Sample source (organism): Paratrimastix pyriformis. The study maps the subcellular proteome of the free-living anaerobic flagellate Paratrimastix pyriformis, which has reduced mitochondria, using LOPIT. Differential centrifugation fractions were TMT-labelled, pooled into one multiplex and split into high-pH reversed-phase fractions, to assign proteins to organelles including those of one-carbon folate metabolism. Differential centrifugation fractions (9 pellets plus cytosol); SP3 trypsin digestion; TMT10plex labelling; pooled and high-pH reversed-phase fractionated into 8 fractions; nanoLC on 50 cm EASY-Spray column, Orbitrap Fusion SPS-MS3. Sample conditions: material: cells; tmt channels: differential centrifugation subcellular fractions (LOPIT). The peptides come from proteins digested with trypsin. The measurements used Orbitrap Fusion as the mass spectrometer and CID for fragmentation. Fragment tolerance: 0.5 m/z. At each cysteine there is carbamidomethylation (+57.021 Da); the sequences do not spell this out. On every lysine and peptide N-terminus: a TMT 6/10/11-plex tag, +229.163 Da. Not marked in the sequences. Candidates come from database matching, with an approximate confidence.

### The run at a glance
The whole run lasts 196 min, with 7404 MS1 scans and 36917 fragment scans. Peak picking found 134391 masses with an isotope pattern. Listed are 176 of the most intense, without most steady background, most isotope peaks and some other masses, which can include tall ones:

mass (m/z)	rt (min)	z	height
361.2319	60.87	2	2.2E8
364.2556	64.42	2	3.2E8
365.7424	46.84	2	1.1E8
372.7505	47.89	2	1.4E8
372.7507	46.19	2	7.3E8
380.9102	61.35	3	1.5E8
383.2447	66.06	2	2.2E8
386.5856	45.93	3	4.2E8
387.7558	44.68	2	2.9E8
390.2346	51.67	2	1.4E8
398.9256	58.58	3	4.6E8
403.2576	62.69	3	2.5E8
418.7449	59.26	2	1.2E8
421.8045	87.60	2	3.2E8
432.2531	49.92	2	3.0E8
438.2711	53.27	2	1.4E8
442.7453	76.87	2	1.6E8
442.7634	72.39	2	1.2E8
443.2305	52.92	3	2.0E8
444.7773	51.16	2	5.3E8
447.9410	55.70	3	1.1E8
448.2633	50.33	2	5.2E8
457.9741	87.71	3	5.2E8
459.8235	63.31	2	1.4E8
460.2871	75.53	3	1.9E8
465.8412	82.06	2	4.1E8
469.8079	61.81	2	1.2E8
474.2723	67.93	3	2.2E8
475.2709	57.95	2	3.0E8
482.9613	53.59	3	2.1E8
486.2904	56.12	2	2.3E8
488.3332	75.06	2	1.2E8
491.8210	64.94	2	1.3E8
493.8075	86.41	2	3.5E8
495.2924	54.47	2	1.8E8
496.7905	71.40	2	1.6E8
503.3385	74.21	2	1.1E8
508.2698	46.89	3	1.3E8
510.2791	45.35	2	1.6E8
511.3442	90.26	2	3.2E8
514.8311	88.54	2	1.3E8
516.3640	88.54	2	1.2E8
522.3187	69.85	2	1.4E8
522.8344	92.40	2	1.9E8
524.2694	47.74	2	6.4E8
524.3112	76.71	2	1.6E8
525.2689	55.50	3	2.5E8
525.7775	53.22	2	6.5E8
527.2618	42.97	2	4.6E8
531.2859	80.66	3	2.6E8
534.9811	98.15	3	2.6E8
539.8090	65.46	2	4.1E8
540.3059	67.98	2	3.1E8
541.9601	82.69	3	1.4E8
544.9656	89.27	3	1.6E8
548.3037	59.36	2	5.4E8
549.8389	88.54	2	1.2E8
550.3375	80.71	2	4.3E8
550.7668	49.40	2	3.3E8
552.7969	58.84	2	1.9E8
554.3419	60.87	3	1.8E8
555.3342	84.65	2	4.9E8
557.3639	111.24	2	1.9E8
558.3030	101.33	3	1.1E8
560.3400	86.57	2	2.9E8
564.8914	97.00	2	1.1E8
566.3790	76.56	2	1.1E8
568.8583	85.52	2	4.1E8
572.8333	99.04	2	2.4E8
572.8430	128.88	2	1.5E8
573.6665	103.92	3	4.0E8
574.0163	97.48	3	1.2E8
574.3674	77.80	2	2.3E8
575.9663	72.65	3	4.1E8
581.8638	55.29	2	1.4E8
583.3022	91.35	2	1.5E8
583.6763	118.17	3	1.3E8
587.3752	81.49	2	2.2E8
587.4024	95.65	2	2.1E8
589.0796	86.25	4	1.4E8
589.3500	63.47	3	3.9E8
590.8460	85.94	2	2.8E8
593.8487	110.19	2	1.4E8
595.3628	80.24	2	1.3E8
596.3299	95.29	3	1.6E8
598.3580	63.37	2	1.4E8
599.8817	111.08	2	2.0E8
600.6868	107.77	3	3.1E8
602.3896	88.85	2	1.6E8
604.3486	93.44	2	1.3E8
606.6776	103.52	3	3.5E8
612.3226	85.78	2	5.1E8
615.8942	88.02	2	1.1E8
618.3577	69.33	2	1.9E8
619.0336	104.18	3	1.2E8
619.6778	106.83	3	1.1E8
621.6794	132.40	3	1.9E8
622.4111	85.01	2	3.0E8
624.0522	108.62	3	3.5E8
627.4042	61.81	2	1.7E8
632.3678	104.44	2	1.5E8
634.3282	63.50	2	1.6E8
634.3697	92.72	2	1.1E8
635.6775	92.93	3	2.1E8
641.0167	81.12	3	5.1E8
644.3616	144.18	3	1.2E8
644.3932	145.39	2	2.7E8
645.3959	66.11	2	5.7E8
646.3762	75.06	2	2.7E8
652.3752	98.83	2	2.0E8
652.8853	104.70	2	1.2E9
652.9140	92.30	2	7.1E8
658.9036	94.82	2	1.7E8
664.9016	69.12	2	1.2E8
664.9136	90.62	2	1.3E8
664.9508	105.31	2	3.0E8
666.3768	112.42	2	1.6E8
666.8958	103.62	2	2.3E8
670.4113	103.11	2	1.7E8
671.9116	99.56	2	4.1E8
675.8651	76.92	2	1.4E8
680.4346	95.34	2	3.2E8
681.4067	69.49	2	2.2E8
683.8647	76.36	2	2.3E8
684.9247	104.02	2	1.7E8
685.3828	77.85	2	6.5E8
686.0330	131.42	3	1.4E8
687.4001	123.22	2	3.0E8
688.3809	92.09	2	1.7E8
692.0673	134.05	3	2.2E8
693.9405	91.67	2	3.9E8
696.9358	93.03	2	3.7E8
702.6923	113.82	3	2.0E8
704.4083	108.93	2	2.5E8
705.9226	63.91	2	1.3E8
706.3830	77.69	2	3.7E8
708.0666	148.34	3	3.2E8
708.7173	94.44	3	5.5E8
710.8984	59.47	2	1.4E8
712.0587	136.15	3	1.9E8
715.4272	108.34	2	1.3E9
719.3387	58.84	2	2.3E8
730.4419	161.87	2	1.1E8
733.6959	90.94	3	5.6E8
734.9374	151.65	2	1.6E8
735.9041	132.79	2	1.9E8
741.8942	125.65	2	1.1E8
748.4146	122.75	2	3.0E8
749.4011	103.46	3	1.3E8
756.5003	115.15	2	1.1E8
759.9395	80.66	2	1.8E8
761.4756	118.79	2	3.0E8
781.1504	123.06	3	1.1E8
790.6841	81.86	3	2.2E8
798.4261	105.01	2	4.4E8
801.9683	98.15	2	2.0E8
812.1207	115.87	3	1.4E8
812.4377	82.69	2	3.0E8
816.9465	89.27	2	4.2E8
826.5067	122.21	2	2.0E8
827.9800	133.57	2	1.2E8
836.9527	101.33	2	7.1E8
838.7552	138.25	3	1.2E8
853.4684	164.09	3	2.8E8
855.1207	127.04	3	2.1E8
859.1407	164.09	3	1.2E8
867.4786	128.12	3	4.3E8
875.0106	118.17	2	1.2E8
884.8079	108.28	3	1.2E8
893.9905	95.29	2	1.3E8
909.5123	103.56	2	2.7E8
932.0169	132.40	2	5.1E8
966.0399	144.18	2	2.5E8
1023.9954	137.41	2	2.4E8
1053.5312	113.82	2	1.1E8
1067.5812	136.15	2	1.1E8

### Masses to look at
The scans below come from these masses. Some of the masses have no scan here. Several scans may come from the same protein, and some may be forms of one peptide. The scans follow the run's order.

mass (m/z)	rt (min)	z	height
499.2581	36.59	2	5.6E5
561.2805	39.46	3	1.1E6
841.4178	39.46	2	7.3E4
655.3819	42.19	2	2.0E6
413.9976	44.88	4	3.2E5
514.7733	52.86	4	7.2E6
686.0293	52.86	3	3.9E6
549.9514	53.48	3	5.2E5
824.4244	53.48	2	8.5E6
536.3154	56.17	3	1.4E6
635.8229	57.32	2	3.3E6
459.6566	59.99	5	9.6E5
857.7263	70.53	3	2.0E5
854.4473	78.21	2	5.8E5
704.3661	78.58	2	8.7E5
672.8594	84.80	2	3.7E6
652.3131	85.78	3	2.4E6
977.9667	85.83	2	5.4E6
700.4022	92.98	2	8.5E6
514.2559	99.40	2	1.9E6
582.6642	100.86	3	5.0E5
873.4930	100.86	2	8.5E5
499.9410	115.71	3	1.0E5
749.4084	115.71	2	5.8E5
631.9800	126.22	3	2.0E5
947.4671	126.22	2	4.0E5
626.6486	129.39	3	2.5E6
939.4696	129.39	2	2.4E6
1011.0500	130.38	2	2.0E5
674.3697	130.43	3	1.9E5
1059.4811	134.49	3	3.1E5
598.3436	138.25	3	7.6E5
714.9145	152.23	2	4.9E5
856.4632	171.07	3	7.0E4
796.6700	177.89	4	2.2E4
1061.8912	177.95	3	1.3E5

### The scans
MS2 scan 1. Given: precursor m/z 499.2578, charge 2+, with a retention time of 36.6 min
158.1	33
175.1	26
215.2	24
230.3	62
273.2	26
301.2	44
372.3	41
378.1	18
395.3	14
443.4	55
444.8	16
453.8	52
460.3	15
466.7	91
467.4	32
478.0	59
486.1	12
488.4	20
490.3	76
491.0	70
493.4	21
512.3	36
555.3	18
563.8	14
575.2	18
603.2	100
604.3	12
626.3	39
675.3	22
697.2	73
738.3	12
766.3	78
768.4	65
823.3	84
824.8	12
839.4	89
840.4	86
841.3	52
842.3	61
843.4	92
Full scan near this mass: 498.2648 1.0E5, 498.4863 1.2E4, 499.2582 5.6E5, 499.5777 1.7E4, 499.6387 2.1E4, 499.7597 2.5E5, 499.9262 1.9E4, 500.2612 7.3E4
ID: AAACYGR, confident
Source protein: Alpha-soluble NSF attachment protein (PAPYR_4886, A0ABQ8UKZ0)
Explained peaks: b4 at 603.2, b6 at 823.3, b5 at 766.3, precursor-H2O²⁺ at 490.3, y6 at 697.2, b3 at 443.4, b1 at 301.2, b2 at 372.3, y5 at 626.3, a1 at 273.2, y1 at 175.1, y2-NH3 at 215.2, y4 at 555.3, a4 at 575.2, y3-NH3 at 378.1, y3 at 395.3, b4 isotope at 604.3, a5 at 738.3

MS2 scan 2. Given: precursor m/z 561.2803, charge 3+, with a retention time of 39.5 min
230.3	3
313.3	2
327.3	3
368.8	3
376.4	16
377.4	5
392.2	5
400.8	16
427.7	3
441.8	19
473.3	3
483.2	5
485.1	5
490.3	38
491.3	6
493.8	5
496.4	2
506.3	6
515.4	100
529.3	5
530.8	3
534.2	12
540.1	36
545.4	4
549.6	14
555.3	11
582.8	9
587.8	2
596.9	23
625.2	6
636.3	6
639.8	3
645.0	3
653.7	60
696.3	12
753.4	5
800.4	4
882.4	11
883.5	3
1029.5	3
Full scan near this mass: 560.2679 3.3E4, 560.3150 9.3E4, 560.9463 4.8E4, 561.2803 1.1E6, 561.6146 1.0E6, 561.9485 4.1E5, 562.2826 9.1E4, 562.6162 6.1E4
ID: HEEAGEM(ox)YNK, confident
Source protein: Alpha-soluble NSF attachment protein (PAPYR_4886, A0ABQ8UKZ0)
Explained peaks: b7²⁺ at 515.4, b9²⁺ at 653.7, y2 at 490.3, b8²⁺ at 596.9, b6²⁺ at 441.8, y1 at 376.4, y4²⁺ at 400.8, b4 at 696.3, b6 at 882.4, precursor-H2O³⁺ at 555.3, y3-NH3 at 636.3, b7-H2O²⁺ at 506.3, b3 at 625.2, y2 isotope at 491.3, y7²⁺ at 529.3, b5 at 753.4, y6²⁺ at 493.8, y4 at 800.4, b7 at 1029.5, y2-NH3 at 473.3, y3²⁺ at 327.3, b6 isotope at 883.5, b2 at 496.4, b3²⁺ at 313.3

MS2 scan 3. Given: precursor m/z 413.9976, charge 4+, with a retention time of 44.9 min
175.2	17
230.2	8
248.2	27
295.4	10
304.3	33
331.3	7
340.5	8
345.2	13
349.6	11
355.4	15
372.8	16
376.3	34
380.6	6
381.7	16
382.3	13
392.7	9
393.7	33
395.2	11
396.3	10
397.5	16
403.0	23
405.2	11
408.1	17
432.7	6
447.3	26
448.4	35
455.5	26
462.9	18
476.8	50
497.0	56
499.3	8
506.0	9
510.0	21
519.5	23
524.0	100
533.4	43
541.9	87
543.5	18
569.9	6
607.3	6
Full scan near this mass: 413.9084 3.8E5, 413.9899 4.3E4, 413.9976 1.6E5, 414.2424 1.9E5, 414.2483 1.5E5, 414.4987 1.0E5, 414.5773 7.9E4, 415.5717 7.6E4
ID: ERPLIAHCAK, likely
Source protein: Cell division cycle protein 27 (PAPYR_3745, A0ABQ8ULF0), if the peptide is right
Explained peaks: b7²⁺ at 524.0, y1 at 376.3, y3²⁺ at 304.3, b6²⁺ at 455.5, y2 at 447.3, y5²⁺ at 408.1, y4²⁺ at 372.8, a1 at 331.3, y8²⁺ at 569.9, y3 at 607.3, y8³⁺ at 380.6

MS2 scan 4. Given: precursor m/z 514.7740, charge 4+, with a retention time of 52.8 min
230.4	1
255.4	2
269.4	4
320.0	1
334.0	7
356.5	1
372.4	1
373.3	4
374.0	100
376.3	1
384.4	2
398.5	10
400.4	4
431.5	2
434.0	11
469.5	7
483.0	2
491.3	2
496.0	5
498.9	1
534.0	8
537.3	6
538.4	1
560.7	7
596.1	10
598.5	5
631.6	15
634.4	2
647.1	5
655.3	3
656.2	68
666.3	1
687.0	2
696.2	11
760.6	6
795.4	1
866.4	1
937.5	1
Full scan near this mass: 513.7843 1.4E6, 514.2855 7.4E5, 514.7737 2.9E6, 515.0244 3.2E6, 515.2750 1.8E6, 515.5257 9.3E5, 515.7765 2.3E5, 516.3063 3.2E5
ID: GIHEEAAEEDVRDK, confident
Source protein: RNA-binding protein Y14 (PAPYR_4003, A0ABQ8UN98)
Explained peaks: y7³⁺ or y4²⁺ at 374.0, b10²⁺ at 656.2, y9²⁺ at 631.6, y10²⁺ at 696.2, b6²⁺ at 434.0, b5²⁺ at 398.5, y8²⁺ at 596.1, b8²⁺ at 534.0, y7²⁺ at 560.7, b7²⁺ at 469.5, b4²⁺ at 334.0, b3 at 537.3, y11²⁺ at 760.6, b10-H2O²⁺ at 647.1, b9²⁺ at 598.5, y6²⁺ at 496.0, b2 at 400.4, b3²⁺ at 269.4, y5²⁺ at 431.5, b3 isotope at 538.4, b7 at 937.5

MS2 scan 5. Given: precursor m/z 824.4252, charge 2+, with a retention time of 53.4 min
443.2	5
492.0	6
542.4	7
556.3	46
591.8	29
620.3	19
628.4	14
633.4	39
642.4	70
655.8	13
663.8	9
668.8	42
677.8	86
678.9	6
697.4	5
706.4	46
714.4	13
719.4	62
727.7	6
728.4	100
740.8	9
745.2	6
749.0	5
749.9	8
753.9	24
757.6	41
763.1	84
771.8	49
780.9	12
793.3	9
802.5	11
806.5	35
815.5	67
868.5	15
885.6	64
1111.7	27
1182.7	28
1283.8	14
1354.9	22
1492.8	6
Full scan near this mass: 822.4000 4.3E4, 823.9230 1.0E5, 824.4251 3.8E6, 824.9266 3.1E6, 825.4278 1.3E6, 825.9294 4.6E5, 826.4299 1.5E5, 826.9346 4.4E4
ID: IREEQPEATATSS, confident
Source protein: RNA-binding protein Y14 (PAPYR_4003, A0ABQ8UN98)
Explained peaks: b11²⁺ at 728.4, y8 or b12-H2O²⁺ at 763.1, b9²⁺ at 642.4, precursor-H2O²⁺ at 815.5, b5 at 885.6, b4 at 757.6, b8 at 1182.7, b7 at 1111.7, b10 at 1354.9, b5-NH3 at 868.5, b9 at 1283.8, b3 at 628.4, b6²⁺ at 492.0, y8-H2O at 745.2

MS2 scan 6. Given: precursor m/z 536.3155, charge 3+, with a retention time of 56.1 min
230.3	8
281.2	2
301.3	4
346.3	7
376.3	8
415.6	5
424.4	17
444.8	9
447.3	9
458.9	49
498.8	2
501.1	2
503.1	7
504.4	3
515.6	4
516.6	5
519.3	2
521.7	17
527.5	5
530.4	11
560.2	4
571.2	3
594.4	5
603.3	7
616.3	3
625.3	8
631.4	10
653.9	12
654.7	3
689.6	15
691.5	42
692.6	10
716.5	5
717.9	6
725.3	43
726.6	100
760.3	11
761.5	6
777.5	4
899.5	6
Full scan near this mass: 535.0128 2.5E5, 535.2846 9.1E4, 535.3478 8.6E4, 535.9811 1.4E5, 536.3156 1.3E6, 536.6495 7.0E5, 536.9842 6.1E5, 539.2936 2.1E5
ID: ATGTAERPFAK, confident
Source protein: Condensin-2 complex subunit H2 (PAPYR_10962, A0ABQ8U6N2)
Explained peaks: b7²⁺ at 458.9, y4 at 691.5, y5²⁺ at 424.4, y10²⁺ at 653.9, precursor-H2O³⁺ at 530.4, b6 at 760.3, b5 at 631.4, y4 isotope at 692.6, y2 at 447.3, b3²⁺ at 230.3, y1 at 376.3, y4²⁺ at 346.3, b7-NH3 at 899.5, y3 at 594.4, b4 at 560.2, b1 at 301.3, b10²⁺ at 616.3

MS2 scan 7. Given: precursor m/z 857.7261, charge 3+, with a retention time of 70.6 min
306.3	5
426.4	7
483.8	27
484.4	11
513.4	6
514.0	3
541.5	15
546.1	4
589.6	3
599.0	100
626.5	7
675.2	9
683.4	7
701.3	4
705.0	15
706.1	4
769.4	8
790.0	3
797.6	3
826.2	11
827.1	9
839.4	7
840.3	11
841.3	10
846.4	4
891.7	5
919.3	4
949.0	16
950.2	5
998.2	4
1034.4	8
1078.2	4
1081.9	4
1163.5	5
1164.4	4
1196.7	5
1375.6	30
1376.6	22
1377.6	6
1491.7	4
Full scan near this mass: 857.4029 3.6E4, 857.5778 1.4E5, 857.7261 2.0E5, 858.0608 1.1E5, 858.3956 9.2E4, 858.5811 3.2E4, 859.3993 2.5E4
ID: RGPVVLDDDPDEDEDEEGQGR, confident
Source protein: Condensin-2 complex subunit H2 (PAPYR_10962, A0ABQ8U6N2)
Explained peaks: b9²⁺ at 599.0, y12 at 1375.6, b7²⁺ at 483.8, y12 isotope at 1376.6, b15²⁺ at 949.0, b11²⁺ at 705.0, b8²⁺ at 541.5, y6 at 675.2, b12²⁺ at 769.4, y9 at 1034.4, y10 at 1163.5, b9 at 1196.7, b14²⁺ at 891.7, y8 at 919.3, b8 at 1081.9, y10 isotope at 1164.4, b17²⁺ at 1078.2

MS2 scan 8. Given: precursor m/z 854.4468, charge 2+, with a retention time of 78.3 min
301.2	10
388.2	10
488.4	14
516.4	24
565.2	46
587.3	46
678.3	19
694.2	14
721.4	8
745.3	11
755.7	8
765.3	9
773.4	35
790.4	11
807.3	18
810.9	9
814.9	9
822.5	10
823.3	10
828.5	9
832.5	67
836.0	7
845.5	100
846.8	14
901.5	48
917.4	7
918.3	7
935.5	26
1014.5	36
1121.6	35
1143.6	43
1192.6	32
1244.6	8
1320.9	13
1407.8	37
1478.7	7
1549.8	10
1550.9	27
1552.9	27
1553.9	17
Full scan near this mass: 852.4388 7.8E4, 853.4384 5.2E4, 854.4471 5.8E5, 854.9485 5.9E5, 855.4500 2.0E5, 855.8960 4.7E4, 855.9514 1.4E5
ID: ASQAWQIETTTSR, confident
Source protein: Condensin-2 complex subunit H2 (PAPYR_10962, A0ABQ8U6N2)
Explained peaks: precursor-H2O²⁺ at 845.5, b6 at 901.5, b4 at 587.3, y5 at 565.2, b8 at 1143.6, y12 at 1407.8, b7 at 1014.5, b5 at 773.4, y9 at 1121.6, y10 at 1192.6, y8 at 935.5, b3 at 516.4, y7 at 807.3, a3 at 488.4, y6 at 694.2, y11 at 1320.9, a5 at 745.3, y7-NH3 at 790.4, b1 at 301.2, b2 at 388.2, b9 at 1244.6, y8-NH3 at 918.3, y8-H2O at 917.4

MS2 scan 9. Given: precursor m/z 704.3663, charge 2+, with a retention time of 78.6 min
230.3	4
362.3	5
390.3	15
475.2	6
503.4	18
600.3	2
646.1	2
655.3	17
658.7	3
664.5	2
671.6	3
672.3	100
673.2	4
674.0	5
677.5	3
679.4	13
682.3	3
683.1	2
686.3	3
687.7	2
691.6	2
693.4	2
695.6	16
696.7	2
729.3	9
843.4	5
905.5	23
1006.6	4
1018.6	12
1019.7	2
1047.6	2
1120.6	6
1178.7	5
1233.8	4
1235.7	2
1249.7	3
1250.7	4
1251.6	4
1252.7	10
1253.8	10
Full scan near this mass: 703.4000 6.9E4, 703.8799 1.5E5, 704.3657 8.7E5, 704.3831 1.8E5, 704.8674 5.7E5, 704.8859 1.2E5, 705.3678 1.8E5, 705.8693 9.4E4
ID: CLPENYNLR, confident
Source protein: N-alpha-acetyltransferase 11 (PAPYR_2324, A0ABQ8US57)
Explained peaks: y7 at 905.5, b2 at 503.4, precursor-H2O²⁺ at 695.6, b1 at 390.3, y5 at 679.4, y8 at 1018.6, b4 at 729.3, a2 at 475.2, b7 at 1120.6, b5 at 843.4, a1 at 362.3, b8 at 1233.8, b6 at 1006.6, b3 at 600.3, y8 isotope at 1019.7

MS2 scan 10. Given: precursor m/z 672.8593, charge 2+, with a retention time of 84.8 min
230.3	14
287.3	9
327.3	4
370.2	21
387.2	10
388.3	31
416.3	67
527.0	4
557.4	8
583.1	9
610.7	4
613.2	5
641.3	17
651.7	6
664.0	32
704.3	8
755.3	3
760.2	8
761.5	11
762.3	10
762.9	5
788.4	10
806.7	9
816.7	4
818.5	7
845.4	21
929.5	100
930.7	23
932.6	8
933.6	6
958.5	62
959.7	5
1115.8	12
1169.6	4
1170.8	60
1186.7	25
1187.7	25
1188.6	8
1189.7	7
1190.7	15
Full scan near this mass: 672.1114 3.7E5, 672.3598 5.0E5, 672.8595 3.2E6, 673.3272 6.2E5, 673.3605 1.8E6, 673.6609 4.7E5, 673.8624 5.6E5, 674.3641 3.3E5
ID: GEPQFGLPDR, confident
Source protein: Transmembrane protein (PAPYR_2626, A0ABQ8US48)
Explained peaks: y8 at 929.5, b2 at 416.3, b7 at 958.5, b9 at 1170.8, precursor-H2O²⁺ at 664.0, a2 at 388.3, y3-NH3 at 370.2, b6 at 845.4, b4 at 641.3, y3 at 387.2, b5 at 788.4, b1 at 287.3, y5 at 557.4, y6 at 704.3

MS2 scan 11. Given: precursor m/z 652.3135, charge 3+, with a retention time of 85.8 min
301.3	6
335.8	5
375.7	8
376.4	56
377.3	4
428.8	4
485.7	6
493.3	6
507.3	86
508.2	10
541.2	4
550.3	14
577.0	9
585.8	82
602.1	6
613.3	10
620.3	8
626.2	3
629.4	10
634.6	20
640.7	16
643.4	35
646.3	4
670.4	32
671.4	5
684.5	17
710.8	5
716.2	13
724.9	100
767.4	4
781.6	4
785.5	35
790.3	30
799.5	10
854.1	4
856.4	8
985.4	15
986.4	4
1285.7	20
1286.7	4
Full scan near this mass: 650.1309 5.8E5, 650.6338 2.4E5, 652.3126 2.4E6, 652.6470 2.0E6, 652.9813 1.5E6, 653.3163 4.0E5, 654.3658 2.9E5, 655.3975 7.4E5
ID: GYYADGENADYMK, confident
Source protein: N-alpha-acetyltransferase 11 (PAPYR_2324, A0ABQ8US57)
Explained peaks: b11²⁺ at 724.9, y2 at 507.3, b9²⁺ at 585.8, y1 at 376.4, b10²⁺ at 643.4, y4 at 785.5, y3 at 670.4, b12²⁺ at 790.3, b10-H2O²⁺ at 634.6, b10 at 1285.7, b4 at 684.5, b7 at 985.4, y7²⁺ or b8²⁺ at 550.3, b5 at 799.5, y2 isotope at 508.2, b3 at 613.3, b9-H2O²⁺ at 577.0, y5 or b6 at 856.4, b7²⁺ at 493.3, y6²⁺ at 485.7, y3²⁺ at 335.8, y3 isotope at 671.4, precursor-H2O³⁺ at 646.3, y1 isotope at 377.3, y4-H2O at 767.4, b7 isotope at 986.4, b10 isotope at 1286.7

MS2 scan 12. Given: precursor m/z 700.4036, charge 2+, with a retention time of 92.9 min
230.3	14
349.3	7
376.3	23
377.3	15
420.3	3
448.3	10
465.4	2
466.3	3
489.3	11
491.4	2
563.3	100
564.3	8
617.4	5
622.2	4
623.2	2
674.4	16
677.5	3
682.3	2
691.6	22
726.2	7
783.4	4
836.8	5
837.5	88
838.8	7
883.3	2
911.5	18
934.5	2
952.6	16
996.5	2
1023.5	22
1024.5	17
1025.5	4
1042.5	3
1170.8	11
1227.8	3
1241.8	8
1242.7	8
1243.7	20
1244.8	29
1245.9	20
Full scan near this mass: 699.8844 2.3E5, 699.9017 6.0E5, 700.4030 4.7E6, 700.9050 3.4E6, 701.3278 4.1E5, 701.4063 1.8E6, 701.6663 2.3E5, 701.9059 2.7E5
ID: FADYGQIK, confident
Source protein: RNA-binding protein Y14 (PAPYR_4003, A0ABQ8UN98)
Explained peaks: b3 at 563.3, y5 at 837.5, y1 at 376.3, precursor-H2O²⁺ at 691.6, y7 at 1023.5, b6 at 911.5, b7 at 1024.5, y4 at 674.4, y6 at 952.6, b1 at 377.3, y2 at 489.3, b2 at 448.3, b3 isotope at 564.3, b4 at 726.2, a1 at 349.3, y3 at 617.4, b5 at 783.4, b7 isotope at 1025.5, a2 at 420.3, a7 at 996.5, y6-H2O at 934.5

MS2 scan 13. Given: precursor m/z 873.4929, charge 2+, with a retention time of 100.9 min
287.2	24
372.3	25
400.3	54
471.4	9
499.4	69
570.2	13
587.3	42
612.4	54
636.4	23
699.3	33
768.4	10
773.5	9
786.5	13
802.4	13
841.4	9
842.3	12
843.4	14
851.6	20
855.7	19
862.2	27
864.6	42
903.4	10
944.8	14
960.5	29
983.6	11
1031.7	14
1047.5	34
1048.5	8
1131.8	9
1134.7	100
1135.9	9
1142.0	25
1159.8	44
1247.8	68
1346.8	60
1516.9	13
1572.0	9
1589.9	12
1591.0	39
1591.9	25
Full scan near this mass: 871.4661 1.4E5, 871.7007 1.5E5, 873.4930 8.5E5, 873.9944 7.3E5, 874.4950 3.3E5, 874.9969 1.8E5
ID: GIVLSSGTSQPMALR, confident
Source protein: Ribonuclease P protein subunit p30 (PAPYR_3837, A0ABQ8ULP7)
Explained peaks: y11 at 1134.7, b3 at 499.4, y12 at 1247.8, y13 at 1346.8, b4 at 612.4, b2 at 400.3, b10 at 1159.8, y5 at 587.3, precursor-H2O²⁺ at 864.6, y10 at 1047.5, b5 at 699.3, y9 at 960.5, a2 at 372.3, b1 at 287.2, b9 at 1031.7, b8 at 944.8, b7 at 843.4, b6 at 786.5, y7 at 802.4, y5-NH3 at 570.2, b6-H2O at 768.4, y8 at 903.4, a3 at 471.4, b14 at 1572.0, y11 isotope at 1135.9, y10 isotope at 1048.5

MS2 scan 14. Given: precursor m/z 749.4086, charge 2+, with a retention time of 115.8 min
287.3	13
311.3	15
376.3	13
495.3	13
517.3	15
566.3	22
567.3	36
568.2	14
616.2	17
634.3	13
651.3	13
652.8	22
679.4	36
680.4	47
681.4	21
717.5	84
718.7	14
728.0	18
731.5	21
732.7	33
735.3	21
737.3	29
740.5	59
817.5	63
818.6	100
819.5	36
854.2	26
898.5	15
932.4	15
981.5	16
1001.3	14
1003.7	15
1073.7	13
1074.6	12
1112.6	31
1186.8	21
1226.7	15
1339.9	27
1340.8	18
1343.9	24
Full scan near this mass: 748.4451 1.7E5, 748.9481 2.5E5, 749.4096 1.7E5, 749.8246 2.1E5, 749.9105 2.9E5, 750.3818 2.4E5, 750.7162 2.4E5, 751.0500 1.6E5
ID: GVMAFYTNLPR, confident
Source protein: Cell division cycle protein 27 (PAPYR_3745, A0ABQ8ULF0)
Explained peaks: b5-H2O at 717.5, precursor-H2O²⁺ at 740.5, y9 at 1112.6, b5 at 735.3, y8 at 981.5, b6 at 898.5, b9 at 1226.7, b3 at 517.3, b5-H2O isotope at 718.7, b1 at 287.3

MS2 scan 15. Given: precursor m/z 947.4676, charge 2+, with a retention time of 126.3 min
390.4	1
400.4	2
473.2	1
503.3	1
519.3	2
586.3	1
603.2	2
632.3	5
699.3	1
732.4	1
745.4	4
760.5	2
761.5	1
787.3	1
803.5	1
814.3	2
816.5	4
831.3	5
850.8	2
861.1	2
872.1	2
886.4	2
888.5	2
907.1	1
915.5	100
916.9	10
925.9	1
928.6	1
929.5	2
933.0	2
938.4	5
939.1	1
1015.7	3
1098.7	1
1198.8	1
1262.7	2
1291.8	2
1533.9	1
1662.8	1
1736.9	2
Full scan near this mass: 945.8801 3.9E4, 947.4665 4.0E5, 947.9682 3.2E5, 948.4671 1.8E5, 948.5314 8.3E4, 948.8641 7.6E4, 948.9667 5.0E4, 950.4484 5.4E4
ID: CLEQAIAM(ox)ELEEGR, confident
Source protein: Alpha-soluble NSF attachment protein (PAPYR_4886, A0ABQ8UKZ0)
Explained peaks: a6 at 916.9, precursor-H2O²⁺ at 938.4, b5 at 831.3, b3 at 632.3, b7 at 1015.7, b5-NH3 at 814.3, b4 at 760.5, b4 isotope at 761.5

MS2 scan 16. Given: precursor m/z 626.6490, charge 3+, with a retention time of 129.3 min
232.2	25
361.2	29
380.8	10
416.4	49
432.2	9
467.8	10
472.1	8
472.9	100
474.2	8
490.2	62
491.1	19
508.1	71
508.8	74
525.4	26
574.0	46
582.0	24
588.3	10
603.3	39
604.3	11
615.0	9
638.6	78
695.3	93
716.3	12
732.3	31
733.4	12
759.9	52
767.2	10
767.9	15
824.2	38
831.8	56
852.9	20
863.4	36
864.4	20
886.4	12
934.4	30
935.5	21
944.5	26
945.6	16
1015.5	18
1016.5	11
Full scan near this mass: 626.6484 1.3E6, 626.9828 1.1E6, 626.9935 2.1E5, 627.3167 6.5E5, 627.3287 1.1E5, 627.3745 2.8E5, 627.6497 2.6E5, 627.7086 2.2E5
ID: CLEQAIAMELEEGR, confident
Source protein: Alpha-soluble NSF attachment protein (PAPYR_4886, A0ABQ8UKZ0)
Explained peaks: b6²⁺ at 472.9, b10²⁺ at 695.3, b9²⁺ at 638.6, b7²⁺ at 508.8, y4 at 490.2, b5²⁺ at 416.4, b8²⁺ at 574.0, y5 at 603.3, b12²⁺ at 824.2, y7 at 863.4, y6 at 732.3, y8 at 934.4, y3 at 361.2, b6 at 944.5, y2 at 232.2, y8 isotope at 935.5, b13²⁺ at 852.9, y7 isotope at 864.4, y4 isotope at 491.1, b7 at 1015.5, b6 isotope at 945.6, y6 isotope at 733.4, b7 isotope at 1016.5, y8²⁺ at 467.8, b4²⁺ at 380.8, y7²⁺ at 432.2, y4-H2O at 472.1

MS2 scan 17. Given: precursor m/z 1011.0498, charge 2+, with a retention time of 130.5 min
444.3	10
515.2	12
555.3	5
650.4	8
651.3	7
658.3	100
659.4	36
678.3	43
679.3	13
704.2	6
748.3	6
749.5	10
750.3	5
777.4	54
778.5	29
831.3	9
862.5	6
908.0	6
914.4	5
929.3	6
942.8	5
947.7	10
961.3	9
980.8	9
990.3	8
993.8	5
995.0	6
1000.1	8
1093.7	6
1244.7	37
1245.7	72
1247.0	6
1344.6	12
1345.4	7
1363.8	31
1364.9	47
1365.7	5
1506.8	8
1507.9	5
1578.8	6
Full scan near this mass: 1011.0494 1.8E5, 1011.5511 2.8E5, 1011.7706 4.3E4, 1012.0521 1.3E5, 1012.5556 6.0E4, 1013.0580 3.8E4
ID: TIAYVPFAGVDPAVESR, probable
Source protein: Cell division cycle protein 27 (PAPYR_3745, A0ABQ8ULF0)
Explained peaks: y6 at 658.3, b5 at 777.4, b4 at 678.3, y12 at 1244.7, y6 isotope at 659.4, b11 at 1363.8, b5 isotope at 778.5, b4 isotope at 679.3, b3 at 515.2, a5 at 749.5, b2 at 444.3, y14 at 1506.8, a4 at 650.4, y9 at 929.3, y14 isotope at 1507.9

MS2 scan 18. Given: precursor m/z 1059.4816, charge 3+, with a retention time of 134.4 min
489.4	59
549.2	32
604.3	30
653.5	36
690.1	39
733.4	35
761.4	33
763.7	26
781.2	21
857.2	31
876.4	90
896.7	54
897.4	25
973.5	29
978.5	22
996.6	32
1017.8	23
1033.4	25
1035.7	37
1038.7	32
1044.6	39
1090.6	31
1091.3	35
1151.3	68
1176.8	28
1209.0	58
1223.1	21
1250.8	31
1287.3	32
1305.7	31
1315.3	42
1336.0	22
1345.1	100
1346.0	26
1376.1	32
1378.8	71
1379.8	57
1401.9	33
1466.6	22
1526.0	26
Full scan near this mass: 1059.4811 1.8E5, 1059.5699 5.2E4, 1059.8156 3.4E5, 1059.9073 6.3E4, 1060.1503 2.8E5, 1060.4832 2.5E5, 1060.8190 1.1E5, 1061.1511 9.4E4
ID: ATFPDDWNECWFGACGHYEDLK, confident
Source protein: F-box domain-containing protein (PAPYR_10312, A0ABQ8UC04)
Explained peaks: b6 at 876.4, y10 at 1378.8, y16²⁺ at 1151.3, y2 at 489.4, y10 isotope at 1379.8, y5 at 896.7, y10²⁺ at 690.1, y4 at 733.4, b5 at 761.4, b19²⁺ at 1287.3, b3 at 549.2, y8 at 1250.8, y7 at 1090.6, b9 at 1305.7, y3 at 604.3, b8 at 1176.8, y11 at 1526.0, y11²⁺ at 763.7, y6 at 1033.4, b20-H2O²⁺ or b20-NH3²⁺ at 1336.0

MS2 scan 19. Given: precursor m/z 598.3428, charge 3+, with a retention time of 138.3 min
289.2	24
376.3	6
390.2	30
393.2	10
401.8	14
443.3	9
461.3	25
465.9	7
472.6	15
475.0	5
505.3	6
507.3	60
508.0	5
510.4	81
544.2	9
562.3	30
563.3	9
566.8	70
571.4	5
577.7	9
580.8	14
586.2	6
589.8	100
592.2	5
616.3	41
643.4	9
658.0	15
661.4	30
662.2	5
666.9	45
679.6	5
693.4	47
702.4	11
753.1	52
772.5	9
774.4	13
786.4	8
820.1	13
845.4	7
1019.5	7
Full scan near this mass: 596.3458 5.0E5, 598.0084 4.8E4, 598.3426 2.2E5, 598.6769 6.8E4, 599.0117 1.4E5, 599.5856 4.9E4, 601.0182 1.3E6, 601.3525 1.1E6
ID: SFLATAQALVTATGGR, confident
Source protein: Ribonuclease P protein subunit p30 (PAPYR_3837, A0ABQ8ULP7)
Explained peaks: b8²⁺ at 510.4, b9²⁺ at 566.8, b13²⁺ at 753.1, b12-H2O²⁺ at 693.4, b11²⁺ at 666.9, b10²⁺ at 616.3, y6 at 562.3, y7 at 661.4, y4 at 390.2, y5 at 461.3, y3 or a1 at 289.2, b11-H2O²⁺ at 658.0, y8 at 774.4, b12²⁺ at 702.4, y6 isotope at 563.3, y5-H2O at 443.3, y7-H2O at 643.4, b14-H2O²⁺ at 772.5, y6-H2O at 544.2, y9 at 845.4, b8 at 1019.5, y7 isotope at 662.2

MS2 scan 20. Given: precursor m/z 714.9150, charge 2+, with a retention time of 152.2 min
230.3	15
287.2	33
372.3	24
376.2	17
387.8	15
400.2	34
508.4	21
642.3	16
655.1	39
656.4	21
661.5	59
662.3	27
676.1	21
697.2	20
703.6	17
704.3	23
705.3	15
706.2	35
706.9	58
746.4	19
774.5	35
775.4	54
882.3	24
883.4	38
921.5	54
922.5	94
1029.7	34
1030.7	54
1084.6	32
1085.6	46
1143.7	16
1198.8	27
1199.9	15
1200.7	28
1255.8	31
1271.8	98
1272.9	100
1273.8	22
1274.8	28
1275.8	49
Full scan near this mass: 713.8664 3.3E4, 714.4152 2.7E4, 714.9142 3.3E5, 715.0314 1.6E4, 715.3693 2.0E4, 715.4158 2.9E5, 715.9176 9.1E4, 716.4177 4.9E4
ID: GIFNIFYLGR, confident
Source protein: Cell division cycle protein 27 (PAPYR_3745, A0ABQ8ULF0)
Explained peaks: b4 at 661.5, b6 at 921.5, y5 at 655.1, precursor-H2O²⁺ at 706.2, b5 at 774.5, y8 at 1029.7, b2 at 400.2, b1 at 287.2, b7 at 1084.6, b4 isotope at 662.3, a2 at 372.3, y7 at 882.3, y4 at 508.4, a5 at 746.4

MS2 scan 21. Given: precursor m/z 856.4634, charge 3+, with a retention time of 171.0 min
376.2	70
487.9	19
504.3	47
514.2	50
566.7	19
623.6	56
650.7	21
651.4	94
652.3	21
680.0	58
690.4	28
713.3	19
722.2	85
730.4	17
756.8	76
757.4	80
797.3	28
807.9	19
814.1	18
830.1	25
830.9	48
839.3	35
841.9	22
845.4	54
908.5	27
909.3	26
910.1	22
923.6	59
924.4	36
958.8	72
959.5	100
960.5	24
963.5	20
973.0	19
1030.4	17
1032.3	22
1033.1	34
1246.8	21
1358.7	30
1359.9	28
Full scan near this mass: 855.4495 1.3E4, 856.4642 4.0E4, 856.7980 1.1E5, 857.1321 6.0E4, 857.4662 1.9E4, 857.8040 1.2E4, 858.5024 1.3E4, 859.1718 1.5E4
ID: AGGVPFMDQIITAEWAFQK, probable
Source protein: RNA-binding protein Y14 (PAPYR_4003, A0ABQ8UN98)
Explained peaks: y3 at 651.4, y4 at 722.2, b16²⁺ at 958.8, y1 at 376.2, b15²⁺ at 923.6, b11²⁺ at 680.0, b10²⁺ at 623.6, b4 at 514.2, b14²⁺ at 830.9, y2 at 504.3, b11 at 1358.7, y5 at 908.5, b17²⁺ at 1032.3, y3 isotope at 652.3, b9²⁺ at 566.7, b12²⁺ or a6 at 730.4

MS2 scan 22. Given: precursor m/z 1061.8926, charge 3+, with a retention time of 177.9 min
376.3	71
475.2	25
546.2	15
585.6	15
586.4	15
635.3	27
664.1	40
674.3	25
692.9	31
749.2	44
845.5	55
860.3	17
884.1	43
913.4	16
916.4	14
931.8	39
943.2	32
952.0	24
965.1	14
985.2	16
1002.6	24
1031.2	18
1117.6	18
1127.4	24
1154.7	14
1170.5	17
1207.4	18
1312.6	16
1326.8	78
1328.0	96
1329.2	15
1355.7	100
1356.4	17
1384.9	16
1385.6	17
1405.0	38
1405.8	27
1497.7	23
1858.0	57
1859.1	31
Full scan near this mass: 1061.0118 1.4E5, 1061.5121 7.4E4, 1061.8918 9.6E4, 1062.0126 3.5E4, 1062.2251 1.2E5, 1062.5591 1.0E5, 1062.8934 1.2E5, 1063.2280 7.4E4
ID: WAADGDPLDVDLSCIPLNAAWQAVK, confident
Source protein: Stress protein (PAPYR_864, A0ABQ8UZP3)
Explained peaks: b23²⁺ at 1355.7, y10 at 1326.8, y1 at 376.3, b15 at 1858.0, b6 at 845.5, b12²⁺ at 749.2, y10²⁺ at 664.1, y6 at 931.8, b24²⁺ at 1405.0, b15 isotope at 1859.1, b11²⁺ at 692.9, b10²⁺ at 635.3, y4 at 674.3, y2 at 475.2, y7 at 1002.6, b19²⁺ at 1127.4, b12 at 1497.7, b9 or y19²⁺ at 1170.5, y5 at 860.3, y24²⁺ or b11 at 1384.9, y3 at 546.2

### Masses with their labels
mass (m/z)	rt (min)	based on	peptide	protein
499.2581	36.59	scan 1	AAACYGR	Alpha-soluble NSF attachment protein (A0ABQ8UKZ0)
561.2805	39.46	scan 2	HEEAGEM(ox)YNK	Alpha-soluble NSF attachment protein (A0ABQ8UKZ0)
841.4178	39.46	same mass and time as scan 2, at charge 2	HEEAGEM(ox)YNK	Alpha-soluble NSF attachment protein (A0ABQ8UKZ0)
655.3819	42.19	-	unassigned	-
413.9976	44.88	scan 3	ERPLIAHCAK (uncertain)	Cell division cycle protein 27 (A0ABQ8ULF0), if the peptide is right
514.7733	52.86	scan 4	GIHEEAAEEDVRDK	RNA-binding protein Y14 (A0ABQ8UN98)
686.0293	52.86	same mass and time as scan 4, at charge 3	GIHEEAAEEDVRDK	RNA-binding protein Y14 (A0ABQ8UN98)
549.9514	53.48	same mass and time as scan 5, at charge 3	IREEQPEATATSS	RNA-binding protein Y14 (A0ABQ8UN98)
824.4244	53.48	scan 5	IREEQPEATATSS	RNA-binding protein Y14 (A0ABQ8UN98)
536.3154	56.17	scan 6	ATGTAERPFAK	Condensin-2 complex subunit H2 (A0ABQ8U6N2)
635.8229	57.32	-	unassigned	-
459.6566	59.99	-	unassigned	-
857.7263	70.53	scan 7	RGPVVLDDDPDEDEDEEGQGR	Condensin-2 complex subunit H2 (A0ABQ8U6N2)
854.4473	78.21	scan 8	ASQAWQIETTTSR	Condensin-2 complex subunit H2 (A0ABQ8U6N2)
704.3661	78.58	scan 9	CLPENYNLR	N-alpha-acetyltransferase 11 (A0ABQ8US57)
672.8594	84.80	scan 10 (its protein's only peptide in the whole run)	GEPQFGLPDR	Transmembrane protein (A0ABQ8US48) (rests on one peptide)
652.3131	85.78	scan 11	GYYADGENADYMK	N-alpha-acetyltransferase 11 (A0ABQ8US57)
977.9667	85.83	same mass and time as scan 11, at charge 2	GYYADGENADYMK	N-alpha-acetyltransferase 11 (A0ABQ8US57)
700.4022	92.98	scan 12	FADYGQIK	RNA-binding protein Y14 (A0ABQ8UN98)
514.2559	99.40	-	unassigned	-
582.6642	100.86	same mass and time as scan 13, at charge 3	GIVLSSGTSQPMALR	Ribonuclease P protein subunit p30 (A0ABQ8ULP7)
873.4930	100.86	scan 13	GIVLSSGTSQPMALR	Ribonuclease P protein subunit p30 (A0ABQ8ULP7)
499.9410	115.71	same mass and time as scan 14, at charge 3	GVMAFYTNLPR	Cell division cycle protein 27 (A0ABQ8ULF0)
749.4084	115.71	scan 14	GVMAFYTNLPR	Cell division cycle protein 27 (A0ABQ8ULF0)
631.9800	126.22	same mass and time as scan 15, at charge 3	CLEQAIAM(ox)ELEEGR	Alpha-soluble NSF attachment protein (A0ABQ8UKZ0)
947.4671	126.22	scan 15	CLEQAIAM(ox)ELEEGR	Alpha-soluble NSF attachment protein (A0ABQ8UKZ0)
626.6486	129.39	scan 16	CLEQAIAMELEEGR	Alpha-soluble NSF attachment protein (A0ABQ8UKZ0)
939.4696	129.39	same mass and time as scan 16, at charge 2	CLEQAIAMELEEGR	Alpha-soluble NSF attachment protein (A0ABQ8UKZ0)
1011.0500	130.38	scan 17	TIAYVPFAGVDPAVESR	Cell division cycle protein 27 (A0ABQ8ULF0)
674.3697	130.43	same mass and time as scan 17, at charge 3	TIAYVPFAGVDPAVESR	Cell division cycle protein 27 (A0ABQ8ULF0)
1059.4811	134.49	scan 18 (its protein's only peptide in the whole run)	ATFPDDWNECWFGACGHYEDLK	F-box domain-containing protein (A0ABQ8UC04) (rests on one peptide)
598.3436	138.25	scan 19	SFLATAQALVTATGGR	Ribonuclease P protein subunit p30 (A0ABQ8ULP7)
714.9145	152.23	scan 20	GIFNIFYLGR	Cell division cycle protein 27 (A0ABQ8ULF0)
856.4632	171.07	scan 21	AGGVPFMDQIITAEWAFQK	RNA-binding protein Y14 (A0ABQ8UN98)
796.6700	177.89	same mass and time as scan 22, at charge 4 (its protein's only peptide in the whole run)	WAADGDPLDVDLSCIPLNAAWQAVK	Stress protein (A0ABQ8UZP3) (rests on one peptide)
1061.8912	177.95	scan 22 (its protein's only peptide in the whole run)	WAADGDPLDVDLSCIPLNAAWQAVK	Stress protein (A0ABQ8UZP3) (rests on one peptide)

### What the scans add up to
- Scans 1, 2, 15 and 16: 3 peptides of Alpha-soluble NSF attachment protein (PAPYR_4886, A0ABQ8UKZ0). These scans cover residues 26-35, 56-62 and 91-104 of its 283 residues.
- Scans 4, 5, 12 and 21: 4 peptides of RNA-binding protein Y14 (PAPYR_4003, A0ABQ8UN98). These scans cover residues 57-78, 113-131 and 159-171 of its 171 residues.
- Scans 6, 7 and 8: 3 peptides of Condensin-2 complex subunit H2 (PAPYR_10962, A0ABQ8U6N2). These scans cover residues 374-394, 492-502 and 840-852 of its 1068 residues.
- Scans 9 and 11: 2 peptides of N-alpha-acetyltransferase 11 (PAPYR_2324, A0ABQ8US57). These scans cover residues 22-30 and 138-150 of its 220 residues.
- Scans 13 and 19: 2 peptides of Ribonuclease P protein subunit p30 (PAPYR_3837, A0ABQ8ULP7). These scans cover residues 232-262 of its 371 residues.
- Scans 14, 17 and 20: 3 peptides of Cell division cycle protein 27 (PAPYR_3745, A0ABQ8ULF0). These scans cover residues 17-26, 979-989 and 1342-1358 of its 4010 residues. Scan 3 may belong here too.